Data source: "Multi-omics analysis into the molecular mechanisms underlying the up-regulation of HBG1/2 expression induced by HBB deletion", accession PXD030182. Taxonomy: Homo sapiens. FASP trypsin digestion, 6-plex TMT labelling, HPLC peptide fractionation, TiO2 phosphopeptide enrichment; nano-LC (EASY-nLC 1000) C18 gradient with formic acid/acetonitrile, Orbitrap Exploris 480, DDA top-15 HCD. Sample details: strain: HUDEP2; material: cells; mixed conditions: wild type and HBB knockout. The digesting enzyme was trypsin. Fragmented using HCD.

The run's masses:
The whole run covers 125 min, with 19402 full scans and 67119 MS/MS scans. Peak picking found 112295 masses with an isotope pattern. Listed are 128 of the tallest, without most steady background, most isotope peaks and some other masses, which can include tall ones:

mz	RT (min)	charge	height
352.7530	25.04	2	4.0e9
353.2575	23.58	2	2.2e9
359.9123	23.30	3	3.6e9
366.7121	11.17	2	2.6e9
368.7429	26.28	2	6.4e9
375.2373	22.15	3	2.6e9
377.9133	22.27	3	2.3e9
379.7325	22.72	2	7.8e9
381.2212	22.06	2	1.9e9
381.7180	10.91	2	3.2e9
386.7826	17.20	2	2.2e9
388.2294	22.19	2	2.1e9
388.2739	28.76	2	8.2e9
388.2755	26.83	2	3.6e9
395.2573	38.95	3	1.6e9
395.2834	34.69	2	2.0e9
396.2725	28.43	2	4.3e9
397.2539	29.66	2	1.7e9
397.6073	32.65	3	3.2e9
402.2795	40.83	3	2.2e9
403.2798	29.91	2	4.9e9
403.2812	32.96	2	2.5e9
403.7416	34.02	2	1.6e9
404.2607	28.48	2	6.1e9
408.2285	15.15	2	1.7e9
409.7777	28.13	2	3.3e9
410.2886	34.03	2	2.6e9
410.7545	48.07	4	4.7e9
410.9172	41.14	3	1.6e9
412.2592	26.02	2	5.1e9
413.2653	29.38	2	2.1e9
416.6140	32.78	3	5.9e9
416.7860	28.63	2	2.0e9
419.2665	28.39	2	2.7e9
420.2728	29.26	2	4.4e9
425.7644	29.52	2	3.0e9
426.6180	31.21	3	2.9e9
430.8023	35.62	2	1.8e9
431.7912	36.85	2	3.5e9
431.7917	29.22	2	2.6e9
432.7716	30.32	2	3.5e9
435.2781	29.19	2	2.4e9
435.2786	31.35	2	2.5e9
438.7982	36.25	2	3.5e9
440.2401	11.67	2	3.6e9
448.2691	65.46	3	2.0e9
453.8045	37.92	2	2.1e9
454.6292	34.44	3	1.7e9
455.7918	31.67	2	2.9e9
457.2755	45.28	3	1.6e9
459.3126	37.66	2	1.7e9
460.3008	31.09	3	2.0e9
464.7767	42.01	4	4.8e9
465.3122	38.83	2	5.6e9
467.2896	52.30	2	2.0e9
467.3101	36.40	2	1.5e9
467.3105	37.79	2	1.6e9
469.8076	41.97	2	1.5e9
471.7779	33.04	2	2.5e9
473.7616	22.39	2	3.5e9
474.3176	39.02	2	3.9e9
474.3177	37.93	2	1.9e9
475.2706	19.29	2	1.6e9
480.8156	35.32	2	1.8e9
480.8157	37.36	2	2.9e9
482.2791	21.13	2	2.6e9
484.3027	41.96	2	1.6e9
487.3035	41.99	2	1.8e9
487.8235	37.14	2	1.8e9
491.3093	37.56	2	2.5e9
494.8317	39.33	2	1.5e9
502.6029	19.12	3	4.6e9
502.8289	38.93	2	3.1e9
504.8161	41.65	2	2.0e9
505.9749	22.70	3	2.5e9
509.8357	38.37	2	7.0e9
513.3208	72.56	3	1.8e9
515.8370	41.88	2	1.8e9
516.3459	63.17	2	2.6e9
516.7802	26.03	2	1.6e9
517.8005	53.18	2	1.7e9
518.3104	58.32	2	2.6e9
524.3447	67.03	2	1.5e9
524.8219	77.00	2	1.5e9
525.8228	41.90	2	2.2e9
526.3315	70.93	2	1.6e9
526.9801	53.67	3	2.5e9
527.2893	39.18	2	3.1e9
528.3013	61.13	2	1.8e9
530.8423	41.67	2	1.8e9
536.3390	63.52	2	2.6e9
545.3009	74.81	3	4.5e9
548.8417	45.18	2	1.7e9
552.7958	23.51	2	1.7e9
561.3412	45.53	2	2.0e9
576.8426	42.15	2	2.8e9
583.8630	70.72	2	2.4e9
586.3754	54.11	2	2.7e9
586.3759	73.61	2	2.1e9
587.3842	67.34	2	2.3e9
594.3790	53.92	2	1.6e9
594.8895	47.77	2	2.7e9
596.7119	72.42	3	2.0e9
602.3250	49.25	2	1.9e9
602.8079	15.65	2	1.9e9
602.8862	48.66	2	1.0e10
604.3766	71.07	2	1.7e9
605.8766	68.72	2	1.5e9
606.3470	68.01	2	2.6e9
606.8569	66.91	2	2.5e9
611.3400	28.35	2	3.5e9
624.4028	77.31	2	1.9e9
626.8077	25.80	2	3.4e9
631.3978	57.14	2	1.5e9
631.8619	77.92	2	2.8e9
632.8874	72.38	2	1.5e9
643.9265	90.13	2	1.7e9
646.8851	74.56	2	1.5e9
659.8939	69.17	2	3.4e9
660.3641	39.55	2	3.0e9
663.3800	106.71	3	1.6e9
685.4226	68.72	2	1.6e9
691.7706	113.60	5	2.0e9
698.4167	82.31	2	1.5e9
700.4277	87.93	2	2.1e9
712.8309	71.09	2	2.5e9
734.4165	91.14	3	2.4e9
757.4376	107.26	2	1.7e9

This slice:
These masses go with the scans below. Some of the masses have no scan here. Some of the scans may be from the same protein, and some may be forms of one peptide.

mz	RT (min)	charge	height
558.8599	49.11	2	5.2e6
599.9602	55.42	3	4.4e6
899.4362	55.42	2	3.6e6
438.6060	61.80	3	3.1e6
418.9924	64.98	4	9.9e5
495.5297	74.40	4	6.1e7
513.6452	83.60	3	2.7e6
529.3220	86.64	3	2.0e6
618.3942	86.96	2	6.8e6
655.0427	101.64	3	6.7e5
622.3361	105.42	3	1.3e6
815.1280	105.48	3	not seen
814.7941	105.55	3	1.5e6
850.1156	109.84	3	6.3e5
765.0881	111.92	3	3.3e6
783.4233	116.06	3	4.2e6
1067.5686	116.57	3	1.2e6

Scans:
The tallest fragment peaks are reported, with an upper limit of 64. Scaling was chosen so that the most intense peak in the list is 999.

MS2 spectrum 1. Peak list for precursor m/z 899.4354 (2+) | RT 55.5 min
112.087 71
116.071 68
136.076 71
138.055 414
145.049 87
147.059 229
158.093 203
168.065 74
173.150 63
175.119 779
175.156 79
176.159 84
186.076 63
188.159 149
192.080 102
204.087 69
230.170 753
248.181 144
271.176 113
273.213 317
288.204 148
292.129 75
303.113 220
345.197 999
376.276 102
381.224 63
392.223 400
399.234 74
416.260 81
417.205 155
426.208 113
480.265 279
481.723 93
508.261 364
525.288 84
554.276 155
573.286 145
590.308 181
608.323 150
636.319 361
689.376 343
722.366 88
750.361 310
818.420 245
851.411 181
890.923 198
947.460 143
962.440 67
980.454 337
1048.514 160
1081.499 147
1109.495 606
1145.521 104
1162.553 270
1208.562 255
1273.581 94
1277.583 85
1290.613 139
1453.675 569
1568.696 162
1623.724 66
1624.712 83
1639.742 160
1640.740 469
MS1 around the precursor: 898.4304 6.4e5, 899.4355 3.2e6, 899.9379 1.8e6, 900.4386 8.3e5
Peptide call: [+229.1629]-DYQNTEEVC[+71.0371]QLR
ID confidence: 0.90
Protein: Kinetochore-associated protein 1 (KNTC1, P50748)
Fragment matches: 175.119 y1, 288.204 y2, 416.260 y3, 590.308 y4, 689.376 y5, 818.420 y6, 947.460 y7, 1048.514 y8, 1162.553 y9, 1290.613 y10, 1453.675 y11, 345.197 b1, 508.261 b2, 636.319 b3, 750.361 b4, 851.411 b5, 980.454 b6, 1109.495 b7, 1208.562 b8, 158.093 y1-NH3, 271.176 y2-NH3, 399.234 y3-NH3, 573.286 y4-NH3, 1145.521 y9-NH3, 1273.581 y10-NH3, 962.440 b6-H2O, 480.265 a2, 608.323 a3, 722.366 a4, 1081.499 a7, 890.923 precursor-NH3^2, 292.129 int YQ, 303.113 int C[+71.0371]Q, 112.087 imm. R-NH3, 136.076 imm. Y, 230.170 cleaved tag

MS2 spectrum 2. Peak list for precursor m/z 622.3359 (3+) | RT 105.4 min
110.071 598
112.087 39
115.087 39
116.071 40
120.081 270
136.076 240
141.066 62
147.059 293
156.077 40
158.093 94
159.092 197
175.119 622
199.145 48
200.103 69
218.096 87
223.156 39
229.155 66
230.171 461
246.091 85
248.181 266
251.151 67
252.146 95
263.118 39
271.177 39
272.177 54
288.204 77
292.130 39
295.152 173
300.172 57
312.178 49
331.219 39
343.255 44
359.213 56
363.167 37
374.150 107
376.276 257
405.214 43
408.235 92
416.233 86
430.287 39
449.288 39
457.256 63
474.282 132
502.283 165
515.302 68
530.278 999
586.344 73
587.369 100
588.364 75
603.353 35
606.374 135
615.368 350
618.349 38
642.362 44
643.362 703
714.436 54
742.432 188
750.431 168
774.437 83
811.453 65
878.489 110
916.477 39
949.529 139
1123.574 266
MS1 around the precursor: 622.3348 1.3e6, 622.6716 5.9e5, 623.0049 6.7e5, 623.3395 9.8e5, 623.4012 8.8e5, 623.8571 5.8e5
Peptide call: [+229.1629]-EGNLVC[+71.0371]AQYLWLR
ID confidence: 0.90
Protein: Kinetochore-associated protein 1 (KNTC1, P50748)
Fragment matches: 175.119 y1, 288.204 y2, 474.282 y3, 587.369 y4, 750.431 y5, 878.489 y6, 949.529 y7, 1123.574 y8, 359.213 b1, 416.233 b2, 530.278 b3, 643.362 b4, 742.432 b5, 916.477 b6, 158.093 y1-NH3, 271.177 y2-NH3, 457.256 y3-NH3, 331.219 a1, 502.283 a3, 615.368 a4, 714.436 a5, 200.103 int AQ, 218.096 int C[+71.0371]A-CO, 246.091 int C[+71.0371]A, 272.177 int LW-CO, 292.130 int QY, 300.172 int LW, 363.167 int AQY, 374.150 int C[+71.0371]AQ, 405.214 int QYL, 112.087 imm. R-NH3, 136.076 imm. Y, 159.092 imm. W, 230.171 cleaved tag

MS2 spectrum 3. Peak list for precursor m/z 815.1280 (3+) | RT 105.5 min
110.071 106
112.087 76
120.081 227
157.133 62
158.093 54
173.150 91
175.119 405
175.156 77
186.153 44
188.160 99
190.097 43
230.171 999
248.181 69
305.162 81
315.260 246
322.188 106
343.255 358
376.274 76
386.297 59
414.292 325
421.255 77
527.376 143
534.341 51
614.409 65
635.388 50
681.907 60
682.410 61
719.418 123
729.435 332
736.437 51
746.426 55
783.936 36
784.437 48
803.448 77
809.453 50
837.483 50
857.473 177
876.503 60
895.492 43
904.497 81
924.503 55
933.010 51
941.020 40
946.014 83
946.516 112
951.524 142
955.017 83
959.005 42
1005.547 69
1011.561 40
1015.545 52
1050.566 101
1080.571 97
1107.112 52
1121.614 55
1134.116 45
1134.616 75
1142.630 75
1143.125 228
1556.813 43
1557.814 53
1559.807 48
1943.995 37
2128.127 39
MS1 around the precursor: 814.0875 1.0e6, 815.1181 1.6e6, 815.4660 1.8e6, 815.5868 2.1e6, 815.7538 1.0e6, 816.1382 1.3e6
Peptide call: [TMT6plex]-LALSDFEK[TMT6plex]ENTTTIVFR at M+1
ID confidence: 0.99
Protein: Kinetochore-associated protein 1 (KNTC1, P50748)
Fragment matches: 175.119 y1, 322.188 y2, 421.255 y3, 534.341 y4, 635.388 y5, 736.437 y6, 837.483 y7, 951.524 y8, 1080.571 y9, 719.418 y10^2, 783.936 y11^2, 857.473 y12^2, 1050.566 y16^2, 343.255 b1, 414.292 b2, 527.376 b3, 614.409 b4, 729.435 b5, 876.503 b6, 1005.547 b7, 681.907 b8^2, 746.426 b9^2, 803.448 b10^2, 904.497 b12^2, 955.017 b13^2, 1011.561 b14^2, 158.093 y1-NH3, 305.162 y2-NH3, 895.492 b12-H2O^2, 946.014 b13-H2O^2, 946.516 b13-NH3^2, 315.260 a1, 386.297 a2, 112.087 imm. R-NH3, 120.081 imm. F, 230.171 cleaved tag, 682.410 b8^2 13C, 784.437 y11^2 13C

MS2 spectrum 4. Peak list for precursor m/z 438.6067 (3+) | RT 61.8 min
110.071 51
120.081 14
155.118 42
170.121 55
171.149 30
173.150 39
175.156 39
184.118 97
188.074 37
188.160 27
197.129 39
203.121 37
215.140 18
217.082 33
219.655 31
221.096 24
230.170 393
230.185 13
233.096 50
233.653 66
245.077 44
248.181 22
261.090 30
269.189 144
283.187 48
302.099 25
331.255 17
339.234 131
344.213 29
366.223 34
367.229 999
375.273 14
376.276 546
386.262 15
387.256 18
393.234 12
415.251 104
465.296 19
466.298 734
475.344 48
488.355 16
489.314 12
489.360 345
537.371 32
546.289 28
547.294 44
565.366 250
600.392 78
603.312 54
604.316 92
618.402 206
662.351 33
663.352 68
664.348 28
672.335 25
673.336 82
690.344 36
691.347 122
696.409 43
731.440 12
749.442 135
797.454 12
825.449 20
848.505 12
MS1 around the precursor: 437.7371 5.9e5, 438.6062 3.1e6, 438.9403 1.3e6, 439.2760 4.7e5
Peptide call: [TMT6plex]-HVVMELK[TMT6plex]
ID confidence: 0.99
Protein: Kinetochore-associated protein 1 (KNTC1, P50748)
Fragment matches: 376.276 y1, 489.360 y2, 618.402 y3, 749.442 y4, 848.505 y5, 367.229 b1, 184.118 b1^2, 466.298 b2, 233.653 b2^2, 565.366 b3, 283.187 b3^2, 696.409 b4, 825.449 b5, 600.392 y3-H2O, 366.223 y4-H2O^2, 339.234 a1, 537.371 a3, 797.454 a5, 233.096 int ME-CO, 261.090 int ME, 110.071 imm. H, 230.170 cleaved tag

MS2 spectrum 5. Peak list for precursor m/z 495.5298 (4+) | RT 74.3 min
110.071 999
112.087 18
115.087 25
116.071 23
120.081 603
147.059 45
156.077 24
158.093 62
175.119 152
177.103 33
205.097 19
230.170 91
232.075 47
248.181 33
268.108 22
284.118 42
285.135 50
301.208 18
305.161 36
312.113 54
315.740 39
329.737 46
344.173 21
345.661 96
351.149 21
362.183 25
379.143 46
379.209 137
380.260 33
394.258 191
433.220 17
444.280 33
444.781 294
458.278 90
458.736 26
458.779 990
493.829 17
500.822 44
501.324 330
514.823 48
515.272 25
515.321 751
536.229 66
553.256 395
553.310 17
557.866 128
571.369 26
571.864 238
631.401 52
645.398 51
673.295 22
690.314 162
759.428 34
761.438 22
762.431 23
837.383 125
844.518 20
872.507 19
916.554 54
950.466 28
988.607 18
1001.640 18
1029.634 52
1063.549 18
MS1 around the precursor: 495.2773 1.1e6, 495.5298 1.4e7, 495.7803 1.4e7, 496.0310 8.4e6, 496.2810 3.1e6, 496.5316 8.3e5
Peptide call: [+229.1629]-AK[+229.1629]EELIFHC[+71.0371]GFR
ID confidence: 0.90
Protein: Pre-rRNA-processing protein TSR1 homolog (TSR1, Q2NL82)
Fragment matches: 175.119 y1, 379.209 y3, 553.256 y4, 690.314 y5, 345.661 y5^2, 837.383 y6, 950.466 y7, 1063.549 y8, 301.208 b1, 329.737 b2^2, 394.258 b3^2, 916.554 b4, 458.779 b4^2, 1029.634 b5, 515.321 b5^2, 571.864 b6^2, 645.398 b7^2, 553.310 b10^3, 158.093 y1-NH3, 305.161 y2-NH3, 362.183 y3-NH3, 536.229 y4-NH3, 1001.640 a5, 177.103 int GF-CO, 205.097 int GF, 232.075 int C[+71.0371]G, 284.118 int HC[+71.0371]-CO, 285.135 int FH, 312.113 int HC[+71.0371], 379.143 int C[+71.0371]GF, 110.071 imm. H, 112.087 imm. R-NH3, 120.081 imm. F, 230.170 cleaved tag

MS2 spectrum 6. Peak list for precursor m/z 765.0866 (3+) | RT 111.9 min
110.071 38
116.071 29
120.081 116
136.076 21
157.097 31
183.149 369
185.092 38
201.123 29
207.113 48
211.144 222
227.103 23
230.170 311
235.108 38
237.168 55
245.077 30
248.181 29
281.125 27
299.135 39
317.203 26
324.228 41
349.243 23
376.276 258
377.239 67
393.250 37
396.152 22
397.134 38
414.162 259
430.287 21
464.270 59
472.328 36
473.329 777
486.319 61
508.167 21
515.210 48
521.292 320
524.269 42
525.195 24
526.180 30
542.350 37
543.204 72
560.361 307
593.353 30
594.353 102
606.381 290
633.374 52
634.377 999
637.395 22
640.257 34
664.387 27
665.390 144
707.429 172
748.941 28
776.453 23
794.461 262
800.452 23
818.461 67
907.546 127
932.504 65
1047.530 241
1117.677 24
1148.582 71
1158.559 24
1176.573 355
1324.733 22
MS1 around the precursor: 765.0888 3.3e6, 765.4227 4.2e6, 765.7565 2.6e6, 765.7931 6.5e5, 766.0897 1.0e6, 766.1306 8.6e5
Peptide call: [TMT6plex]-FSGLPSNDEPILSFSPK[TMT6plex]
ID confidence: 0.99
Protein: Phosphatidylinositol 4-phosphate 3-kinase C2 domain-containing subunit alpha (PIK3C2A, O00443)
Fragment matches: 376.276 y1, 473.329 y2, 237.168 y2^2, 560.361 y3, 707.429 y4, 794.461 y5, 907.546 y6, 1117.677 y8, 377.239 b1, 464.270 b2, 521.292 b3, 634.377 b4, 818.461 b6, 932.504 b7, 1047.530 b8, 1176.573 b9, 542.350 y3-H2O, 776.453 y5-H2O, 800.452 b6-H2O, 1158.559 b9-H2O, 349.243 a1, 606.381 a4, 1148.582 a9, 157.097 int PS-CO, 183.149 int LP-CO, 185.092 int PS, 201.123 int LS, 207.113 int SF-CO, 211.144 int LP, 227.103 int EP, 235.108 int SF, 245.077 int DE, 281.125 int PSN-H2O, 299.135 int PSN, 324.228 int PIL, 414.162 int PSND, 543.204 int PSNDE, 640.257 int PSNDEP, 120.081 imm. F, 230.170 cleaved tag

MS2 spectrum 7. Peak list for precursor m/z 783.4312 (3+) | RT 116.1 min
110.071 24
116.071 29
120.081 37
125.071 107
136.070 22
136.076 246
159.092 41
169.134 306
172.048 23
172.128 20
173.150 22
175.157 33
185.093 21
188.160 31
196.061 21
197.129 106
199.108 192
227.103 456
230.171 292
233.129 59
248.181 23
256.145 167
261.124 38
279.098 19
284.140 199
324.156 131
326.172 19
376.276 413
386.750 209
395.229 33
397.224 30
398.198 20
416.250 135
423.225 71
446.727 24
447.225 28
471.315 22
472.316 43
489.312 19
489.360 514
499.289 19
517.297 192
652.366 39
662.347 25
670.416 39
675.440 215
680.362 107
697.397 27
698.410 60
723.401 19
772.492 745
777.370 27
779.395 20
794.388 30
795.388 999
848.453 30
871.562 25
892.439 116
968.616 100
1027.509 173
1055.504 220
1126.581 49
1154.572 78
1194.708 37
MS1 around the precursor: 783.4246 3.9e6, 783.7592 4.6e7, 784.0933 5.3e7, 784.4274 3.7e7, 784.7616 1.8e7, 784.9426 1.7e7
Peptide call: [TMT6plex]-WTYDPYVPEPVPWLK[TMT6plex]
ID confidence: 0.99
Protein: Pre-rRNA-processing protein TSR1 homolog (TSR1, Q2NL82)
Fragment matches: 376.276 y1, 489.360 y2, 675.440 y3, 772.492 y4, 386.750 y4^2, 871.562 y5, 968.616 y6, 1194.708 y8, 416.250 b1, 517.297 b2, 680.362 b3, 795.388 b4, 892.439 b5, 1055.504 b6, 1154.572 b7, 499.289 b2-H2O, 662.347 b3-H2O, 777.370 b4-H2O, 652.366 a3, 1027.509 a6, 1126.581 a7, 169.134 int VP-CO, 197.129 int VP, 199.108 int PE-CO, 227.103 int PE, 233.129 int PY-CO, 256.145 int PW-CO, 261.124 int PY, 279.098 int YD, 284.140 int PW, 324.156 int PEP, 326.172 int VPE, 397.224 int PWL, 423.225 int VPEP, 136.076 imm. Y, 159.092 imm. W, 230.171 cleaved tag

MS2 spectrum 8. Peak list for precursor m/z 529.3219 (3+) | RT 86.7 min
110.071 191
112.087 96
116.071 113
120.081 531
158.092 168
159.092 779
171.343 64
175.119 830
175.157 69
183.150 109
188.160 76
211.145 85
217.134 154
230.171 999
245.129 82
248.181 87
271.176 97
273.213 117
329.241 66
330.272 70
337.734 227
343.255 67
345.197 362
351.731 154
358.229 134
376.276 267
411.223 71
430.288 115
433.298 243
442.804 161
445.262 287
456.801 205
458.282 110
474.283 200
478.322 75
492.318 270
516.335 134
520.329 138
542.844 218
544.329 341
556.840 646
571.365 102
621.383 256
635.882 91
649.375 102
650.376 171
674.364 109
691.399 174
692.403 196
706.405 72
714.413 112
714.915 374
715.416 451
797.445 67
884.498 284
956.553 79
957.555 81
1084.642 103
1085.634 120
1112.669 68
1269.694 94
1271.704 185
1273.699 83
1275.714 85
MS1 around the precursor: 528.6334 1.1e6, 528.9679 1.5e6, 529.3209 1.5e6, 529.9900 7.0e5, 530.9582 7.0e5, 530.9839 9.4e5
Peptide call: [TMT6plex]-DK[TMT6plex]PLAEWLR
ID confidence: 0.99
Protein: Phosphatidylinositol 4-phosphate 3-kinase C2 domain-containing subunit alpha (PIK3C2A, O00443)
Fragment matches: 175.119 y1, 474.283 y3, 674.364 y5, 884.498 y7, 621.383 y8^2, 345.197 b1, 351.731 b2^2, 456.801 b4^2, 492.318 b5^2, 1112.669 b6, 556.840 b6^2, 158.092 y1-NH3, 271.176 y2-NH3, 411.223 int PLAE, 112.087 imm. R-NH3, 159.092 imm. W, 230.171 cleaved tag

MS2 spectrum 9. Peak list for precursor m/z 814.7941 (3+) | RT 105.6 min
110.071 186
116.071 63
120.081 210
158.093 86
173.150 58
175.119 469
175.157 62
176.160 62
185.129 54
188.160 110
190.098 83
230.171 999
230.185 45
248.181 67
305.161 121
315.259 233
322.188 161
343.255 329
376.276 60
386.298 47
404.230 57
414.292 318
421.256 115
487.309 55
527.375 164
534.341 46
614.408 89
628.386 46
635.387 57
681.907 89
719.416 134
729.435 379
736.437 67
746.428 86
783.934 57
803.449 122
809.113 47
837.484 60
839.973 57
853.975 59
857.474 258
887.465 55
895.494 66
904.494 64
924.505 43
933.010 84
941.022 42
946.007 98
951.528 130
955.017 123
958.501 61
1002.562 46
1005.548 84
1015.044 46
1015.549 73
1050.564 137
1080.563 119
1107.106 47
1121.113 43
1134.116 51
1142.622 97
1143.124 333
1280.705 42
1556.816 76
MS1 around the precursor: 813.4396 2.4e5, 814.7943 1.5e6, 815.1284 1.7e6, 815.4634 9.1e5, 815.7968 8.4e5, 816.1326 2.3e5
Peptide call: [TMT6plex]-LALSDFEK[TMT6plex]ENTTTIVFR
ID confidence: 0.99
Protein: Kinetochore-associated protein 1 (KNTC1, P50748)
Fragment matches: 175.119 y1, 322.188 y2, 421.256 y3, 534.341 y4, 635.387 y5, 736.437 y6, 837.484 y7, 951.528 y8, 1080.563 y9, 719.416 y10^2, 783.934 y11^2, 857.474 y12^2, 958.501 y14^2, 1015.044 y15^2, 1050.564 y16^2, 343.255 b1, 414.292 b2, 527.375 b3, 614.408 b4, 729.435 b5, 1005.548 b7, 681.907 b8^2, 746.428 b9^2, 803.449 b10^2, 853.975 b11^2, 904.494 b12^2, 955.017 b13^2, 158.093 y1-NH3, 305.161 y2-NH3, 404.230 y3-NH3, 895.494 b12-H2O^2, 946.007 b13-H2O^2, 1002.562 b14-H2O^2, 315.259 a1, 386.298 a2, 809.113 precursor-NH3^3, 185.129 int AL, 487.309 int EK[TMT6plex], 120.081 imm. F, 230.171 cleaved tag, 1015.549 y15^2 13C

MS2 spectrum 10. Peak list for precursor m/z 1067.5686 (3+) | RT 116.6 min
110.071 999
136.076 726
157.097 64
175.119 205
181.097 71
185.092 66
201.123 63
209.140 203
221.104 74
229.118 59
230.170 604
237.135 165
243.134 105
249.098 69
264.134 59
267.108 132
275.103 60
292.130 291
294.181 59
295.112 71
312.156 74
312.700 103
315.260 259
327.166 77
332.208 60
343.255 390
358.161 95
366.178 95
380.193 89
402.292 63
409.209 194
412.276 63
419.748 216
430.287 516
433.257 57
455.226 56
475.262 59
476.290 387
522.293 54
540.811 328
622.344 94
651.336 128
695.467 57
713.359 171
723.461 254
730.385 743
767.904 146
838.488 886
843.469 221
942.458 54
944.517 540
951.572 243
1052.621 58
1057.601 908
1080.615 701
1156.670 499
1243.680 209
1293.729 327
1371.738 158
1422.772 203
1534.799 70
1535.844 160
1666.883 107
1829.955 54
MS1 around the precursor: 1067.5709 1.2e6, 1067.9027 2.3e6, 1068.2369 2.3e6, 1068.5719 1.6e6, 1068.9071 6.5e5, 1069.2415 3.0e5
Peptide call: [TMT6plex]-ISPPVDLEYQYMLEHVITLPSAAQTR
ID confidence: 0.99
Protein: Kinetochore-associated protein 1 (KNTC1, P50748)
Fragment matches: 175.119 y1, 475.262 y4, 730.385 y7, 843.469 y8, 944.517 y9, 1057.601 y10, 1156.670 y11, 1293.729 y12, 1422.772 y13, 1535.844 y14, 1666.883 y15, 1829.955 y16, 343.255 b1, 430.287 b2, 723.461 b5, 838.488 b6, 951.572 b7, 1080.615 b8, 1243.680 b9, 1371.738 b10, 1534.799 b11, 713.359 y7-NH3, 412.276 b2-H2O, 315.260 a1, 402.292 a2, 695.467 a5, 1052.621 a8, 157.097 int SP-CO, 185.092 int SP, 201.123 int DL-CO, 209.140 int HV-CO, 229.118 int DL, 237.135 int HV, 243.134 int LE, 249.098 int EH-H2O, 264.134 int YQ-CO, 267.108 int EH, 292.130 int YQ, 294.181 int PPV, 295.112 int YM, 312.156 int PVD, 327.166 int PSAA, 358.161 int DLE, 366.178 int EHV, 380.193 int LEH, 409.209 int PPVD, 455.226 int PSAAQ, 522.293 int PPVDL, 651.336 int PPVDLE, 110.071 imm. H, 136.076 imm. Y, 230.170 cleaved tag

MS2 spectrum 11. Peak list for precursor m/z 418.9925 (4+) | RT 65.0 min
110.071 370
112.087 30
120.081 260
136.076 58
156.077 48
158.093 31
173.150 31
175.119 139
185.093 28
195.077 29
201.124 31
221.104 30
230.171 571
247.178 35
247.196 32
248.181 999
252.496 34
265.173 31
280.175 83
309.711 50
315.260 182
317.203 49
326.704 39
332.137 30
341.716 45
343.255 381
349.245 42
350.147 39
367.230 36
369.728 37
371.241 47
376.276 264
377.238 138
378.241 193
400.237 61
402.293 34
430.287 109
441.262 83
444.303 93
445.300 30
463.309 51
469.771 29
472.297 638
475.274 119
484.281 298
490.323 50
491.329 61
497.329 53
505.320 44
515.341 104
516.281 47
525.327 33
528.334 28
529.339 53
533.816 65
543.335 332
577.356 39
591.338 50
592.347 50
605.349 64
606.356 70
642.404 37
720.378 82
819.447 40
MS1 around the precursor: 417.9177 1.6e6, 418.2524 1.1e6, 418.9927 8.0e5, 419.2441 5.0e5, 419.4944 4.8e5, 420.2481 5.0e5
Peptide call: unidentified

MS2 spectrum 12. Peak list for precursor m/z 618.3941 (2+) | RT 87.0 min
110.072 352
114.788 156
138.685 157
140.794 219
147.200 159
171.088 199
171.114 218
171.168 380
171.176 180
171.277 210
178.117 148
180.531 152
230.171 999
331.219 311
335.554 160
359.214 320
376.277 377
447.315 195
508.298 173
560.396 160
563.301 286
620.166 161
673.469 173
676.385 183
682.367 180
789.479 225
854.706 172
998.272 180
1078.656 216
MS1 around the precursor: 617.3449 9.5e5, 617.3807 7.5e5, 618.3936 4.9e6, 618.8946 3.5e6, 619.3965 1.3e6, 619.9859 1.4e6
Peptide call: [TMT6plex]-EFGILAK[TMT6plex]
ID confidence: 0.99
Protein: Kinetochore-associated protein 1 (KNTC1, P50748)
Fragment matches: 376.277 y1, 447.315 y2, 560.396 y3, 673.469 y4, 359.214 b1, 563.301 b3, 676.385 b4, 789.479 b5, 331.219 a1, 230.171 cleaved tag

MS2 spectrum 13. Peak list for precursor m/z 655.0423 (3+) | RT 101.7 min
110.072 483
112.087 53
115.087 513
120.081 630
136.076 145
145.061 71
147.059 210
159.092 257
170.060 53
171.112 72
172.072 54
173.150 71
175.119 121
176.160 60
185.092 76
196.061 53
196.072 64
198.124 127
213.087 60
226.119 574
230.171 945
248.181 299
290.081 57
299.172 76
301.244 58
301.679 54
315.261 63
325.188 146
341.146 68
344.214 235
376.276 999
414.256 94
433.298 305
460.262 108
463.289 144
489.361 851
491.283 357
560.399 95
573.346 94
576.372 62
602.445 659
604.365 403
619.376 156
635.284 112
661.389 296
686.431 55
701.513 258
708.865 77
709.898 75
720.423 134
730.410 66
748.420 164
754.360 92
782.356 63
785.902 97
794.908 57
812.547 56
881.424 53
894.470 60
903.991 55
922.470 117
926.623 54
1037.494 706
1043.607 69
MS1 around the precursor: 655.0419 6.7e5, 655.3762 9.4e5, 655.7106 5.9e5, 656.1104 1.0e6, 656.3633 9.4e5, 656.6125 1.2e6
Peptide call: [+229.1629]-NFLGSC[+71.0371]DPQVILK[+229.1629]
ID confidence: 0.90
Protein: Kinetochore-associated protein 1 (KNTC1, P50748)
Fragment matches: 376.276 y1, 489.361 y2, 602.445 y3, 701.513 y4, 926.623 y6, 344.214 b1, 491.283 b2, 604.365 b3, 661.389 b4, 748.420 b5, 922.470 b6, 1037.494 b7, 812.547 y5-NH3, 730.410 b5-H2O, 463.289 a2, 576.372 a3, 720.423 a5, 894.470 a6, 145.061 int GS, 171.112 int LG, 185.092 int DP-CO, 198.124 int PQ-CO, 213.087 int DP, 226.119 int PQ, 290.081 int C[+71.0371]D, 325.188 int PQV, 341.146 int DPQ, 120.081 imm. F, 230.171 cleaved tag

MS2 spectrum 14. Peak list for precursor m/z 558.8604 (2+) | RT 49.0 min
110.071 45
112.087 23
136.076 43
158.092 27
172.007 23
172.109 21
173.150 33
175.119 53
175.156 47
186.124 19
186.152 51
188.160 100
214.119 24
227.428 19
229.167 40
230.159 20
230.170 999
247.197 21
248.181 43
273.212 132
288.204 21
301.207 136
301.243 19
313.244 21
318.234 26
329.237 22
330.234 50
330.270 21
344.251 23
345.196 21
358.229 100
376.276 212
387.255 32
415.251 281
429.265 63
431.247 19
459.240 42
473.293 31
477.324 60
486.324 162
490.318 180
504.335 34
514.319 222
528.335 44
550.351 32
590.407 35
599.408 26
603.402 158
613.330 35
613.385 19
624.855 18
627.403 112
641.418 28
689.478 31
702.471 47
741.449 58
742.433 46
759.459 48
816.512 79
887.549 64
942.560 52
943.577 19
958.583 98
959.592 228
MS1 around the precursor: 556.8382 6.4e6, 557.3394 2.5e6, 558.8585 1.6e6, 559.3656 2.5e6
Peptide call: [TMT6plex]-AGGVLNK[TMT6plex]
ID confidence: 0.99
Protein: Neuronal tyrosine-phosphorylated phosphoinositide-3-kinase adapter 1 (NYAP1, Q6ZVC0)
Fragment matches: 376.276 y1, 490.318 y2, 603.402 y3, 702.471 y4, 816.512 y6, 301.207 b1, 358.229 b2, 415.251 b3, 514.319 b4, 627.403 b5, 741.449 b6, 473.293 y2-NH3, 273.212 a1, 330.234 a2, 387.255 a3, 486.324 a4, 599.408 a5, 550.351 precursor-NH3^2, 214.119 int GGV, 230.170 cleaved tag

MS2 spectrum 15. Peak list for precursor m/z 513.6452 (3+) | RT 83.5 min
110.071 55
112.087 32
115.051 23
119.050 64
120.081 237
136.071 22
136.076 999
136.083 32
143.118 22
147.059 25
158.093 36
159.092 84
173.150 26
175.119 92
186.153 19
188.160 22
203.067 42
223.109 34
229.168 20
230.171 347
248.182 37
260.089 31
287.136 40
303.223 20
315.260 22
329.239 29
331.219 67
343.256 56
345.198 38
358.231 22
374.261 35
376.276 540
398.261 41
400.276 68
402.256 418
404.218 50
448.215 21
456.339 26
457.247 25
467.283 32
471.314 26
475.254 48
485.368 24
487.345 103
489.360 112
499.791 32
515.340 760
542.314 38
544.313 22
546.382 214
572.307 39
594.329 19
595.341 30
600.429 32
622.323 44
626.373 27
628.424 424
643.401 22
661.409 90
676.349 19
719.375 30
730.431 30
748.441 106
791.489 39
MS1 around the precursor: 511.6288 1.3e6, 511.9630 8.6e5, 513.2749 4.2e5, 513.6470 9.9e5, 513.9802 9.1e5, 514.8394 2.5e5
Peptide call: [TMT6plex]-TALIYSDGLK[TMT6plex]
ID confidence: 0.99
Protein: Kinetochore-associated protein 1 (KNTC1, P50748)
Fragment matches: 376.276 y1, 489.360 y2, 546.382 y3, 661.409 y4, 748.441 y5, 331.219 b1, 402.256 b2, 515.340 b3, 628.424 b4, 791.489 b5, 643.401 y4-H2O, 730.431 y5-H2O, 303.223 a1, 374.261 a2, 487.345 a3, 600.429 a4, 203.067 int SD, 260.089 int SDG, 136.076 imm. Y, 230.171 cleaved tag

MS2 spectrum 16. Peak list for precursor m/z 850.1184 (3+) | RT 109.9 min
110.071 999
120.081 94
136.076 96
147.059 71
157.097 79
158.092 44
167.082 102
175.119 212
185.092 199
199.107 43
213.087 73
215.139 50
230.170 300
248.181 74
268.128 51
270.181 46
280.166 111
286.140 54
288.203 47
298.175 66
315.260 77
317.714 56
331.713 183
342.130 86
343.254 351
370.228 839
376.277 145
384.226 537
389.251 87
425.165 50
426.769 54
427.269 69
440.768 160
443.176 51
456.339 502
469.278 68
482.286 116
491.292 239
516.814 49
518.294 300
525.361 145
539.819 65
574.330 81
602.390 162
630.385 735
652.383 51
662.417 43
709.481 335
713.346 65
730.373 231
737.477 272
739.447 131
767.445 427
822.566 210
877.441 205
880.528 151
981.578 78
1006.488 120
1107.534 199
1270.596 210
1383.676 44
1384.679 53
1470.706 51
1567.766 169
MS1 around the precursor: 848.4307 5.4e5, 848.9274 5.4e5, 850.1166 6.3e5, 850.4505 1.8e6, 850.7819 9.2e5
Peptide call: [+229.1629]-LLC[+71.0371]HLTPSIYTEFPDETLR
ID confidence: 0.90
Protein: Integrator complex subunit 3 (INTS3, Q68E01)
Fragment matches: 175.119 y1, 288.203 y2, 389.251 y3, 518.294 y4, 730.373 y6, 877.441 y7, 1006.488 y8, 1107.534 y9, 1270.596 y10, 1383.676 y11, 1470.706 y12, 1567.766 y13, 343.254 b1, 456.339 b2, 630.385 b3, 767.445 b4, 384.226 b4^2, 880.528 b5, 440.768 b5^2, 981.578 b6, 491.292 b6^2, 539.819 b7^2, 158.092 y1-NH3, 713.346 y6-NH3, 482.286 b6-H2O^2, 574.330 b8-H2O^2, 315.260 a1, 602.390 a3, 739.447 a4, 157.097 int PS-CO, 167.082 int PS-H2O, 185.092 int PS, 199.107 int TP, 213.087 int PD, 215.139 int LT, 268.128 int TPS-H2O, 280.166 int PSI-H2O, 286.140 int TPS, 298.175 int PSI, 342.130 int PDE, 443.176 int PDET, 110.071 imm. H, 120.081 imm. F, 136.076 imm. Y, 230.170 cleaved tag, 1384.679 y11 13C

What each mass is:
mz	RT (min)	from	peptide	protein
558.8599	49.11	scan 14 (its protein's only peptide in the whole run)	[TMT6plex]-AGGVLNK[TMT6plex]	NYAP1 (rests on one peptide)
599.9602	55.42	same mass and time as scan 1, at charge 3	[+229.1629]-DYQNTEEVC[+71.0371]QLR	KNTC1
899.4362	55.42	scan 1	[+229.1629]-DYQNTEEVC[+71.0371]QLR	KNTC1
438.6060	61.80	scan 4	[TMT6plex]-HVVMELK[TMT6plex]	KNTC1
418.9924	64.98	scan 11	unknown	-
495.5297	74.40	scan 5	[+229.1629]-AK[+229.1629]EELIFHC[+71.0371]GFR	TSR1
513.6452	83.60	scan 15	[TMT6plex]-TALIYSDGLK[TMT6plex]	KNTC1
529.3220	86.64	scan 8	[TMT6plex]-DK[TMT6plex]PLAEWLR	PIK3C2A
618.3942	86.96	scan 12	[TMT6plex]-EFGILAK[TMT6plex]	KNTC1
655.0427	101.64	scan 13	[+229.1629]-NFLGSC[+71.0371]DPQVILK[+229.1629]	KNTC1
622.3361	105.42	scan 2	[+229.1629]-EGNLVC[+71.0371]AQYLWLR	KNTC1
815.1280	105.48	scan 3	[TMT6plex]-LALSDFEK[TMT6plex]ENTTTIVFR at M+1	KNTC1
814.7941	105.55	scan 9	[TMT6plex]-LALSDFEK[TMT6plex]ENTTTIVFR	KNTC1
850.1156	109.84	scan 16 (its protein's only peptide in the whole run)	[+229.1629]-LLC[+71.0371]HLTPSIYTEFPDETLR	INTS3 (rests on one peptide)
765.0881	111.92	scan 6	[TMT6plex]-FSGLPSNDEPILSFSPK[TMT6plex]	PIK3C2A
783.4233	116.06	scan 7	[TMT6plex]-WTYDPYVPEPVPWLK[TMT6plex]	TSR1
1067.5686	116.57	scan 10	[TMT6plex]-ISPPVDLEYQYMLEHVITLPSAAQTR	KNTC1

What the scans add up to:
- Scans 1, 2, 3, 4, 9, 10, 12, 13 and 15: 8 peptides of Kinetochore-associated protein 1 (KNTC1, P50748). These scans cover residues 504-513, 558-570, 675-686, 706-722, 1310-1316, 1565-1590, 2094-2106 and 2137-2143 of its 2209 residues.
- Scans 5 and 7: 2 peptides of Pre-rRNA-processing protein TSR1 homolog (TSR1, Q2NL82). These scans cover residues 610-621 and 777-791 of its 804 residues.
- Scans 6 and 8: 2 peptides of Phosphatidylinositol 4-phosphate 3-kinase C2 domain-containing subunit alpha (PIK3C2A, O00443). These scans cover residues 1208-1216 and 1398-1414 of its 1686 residues.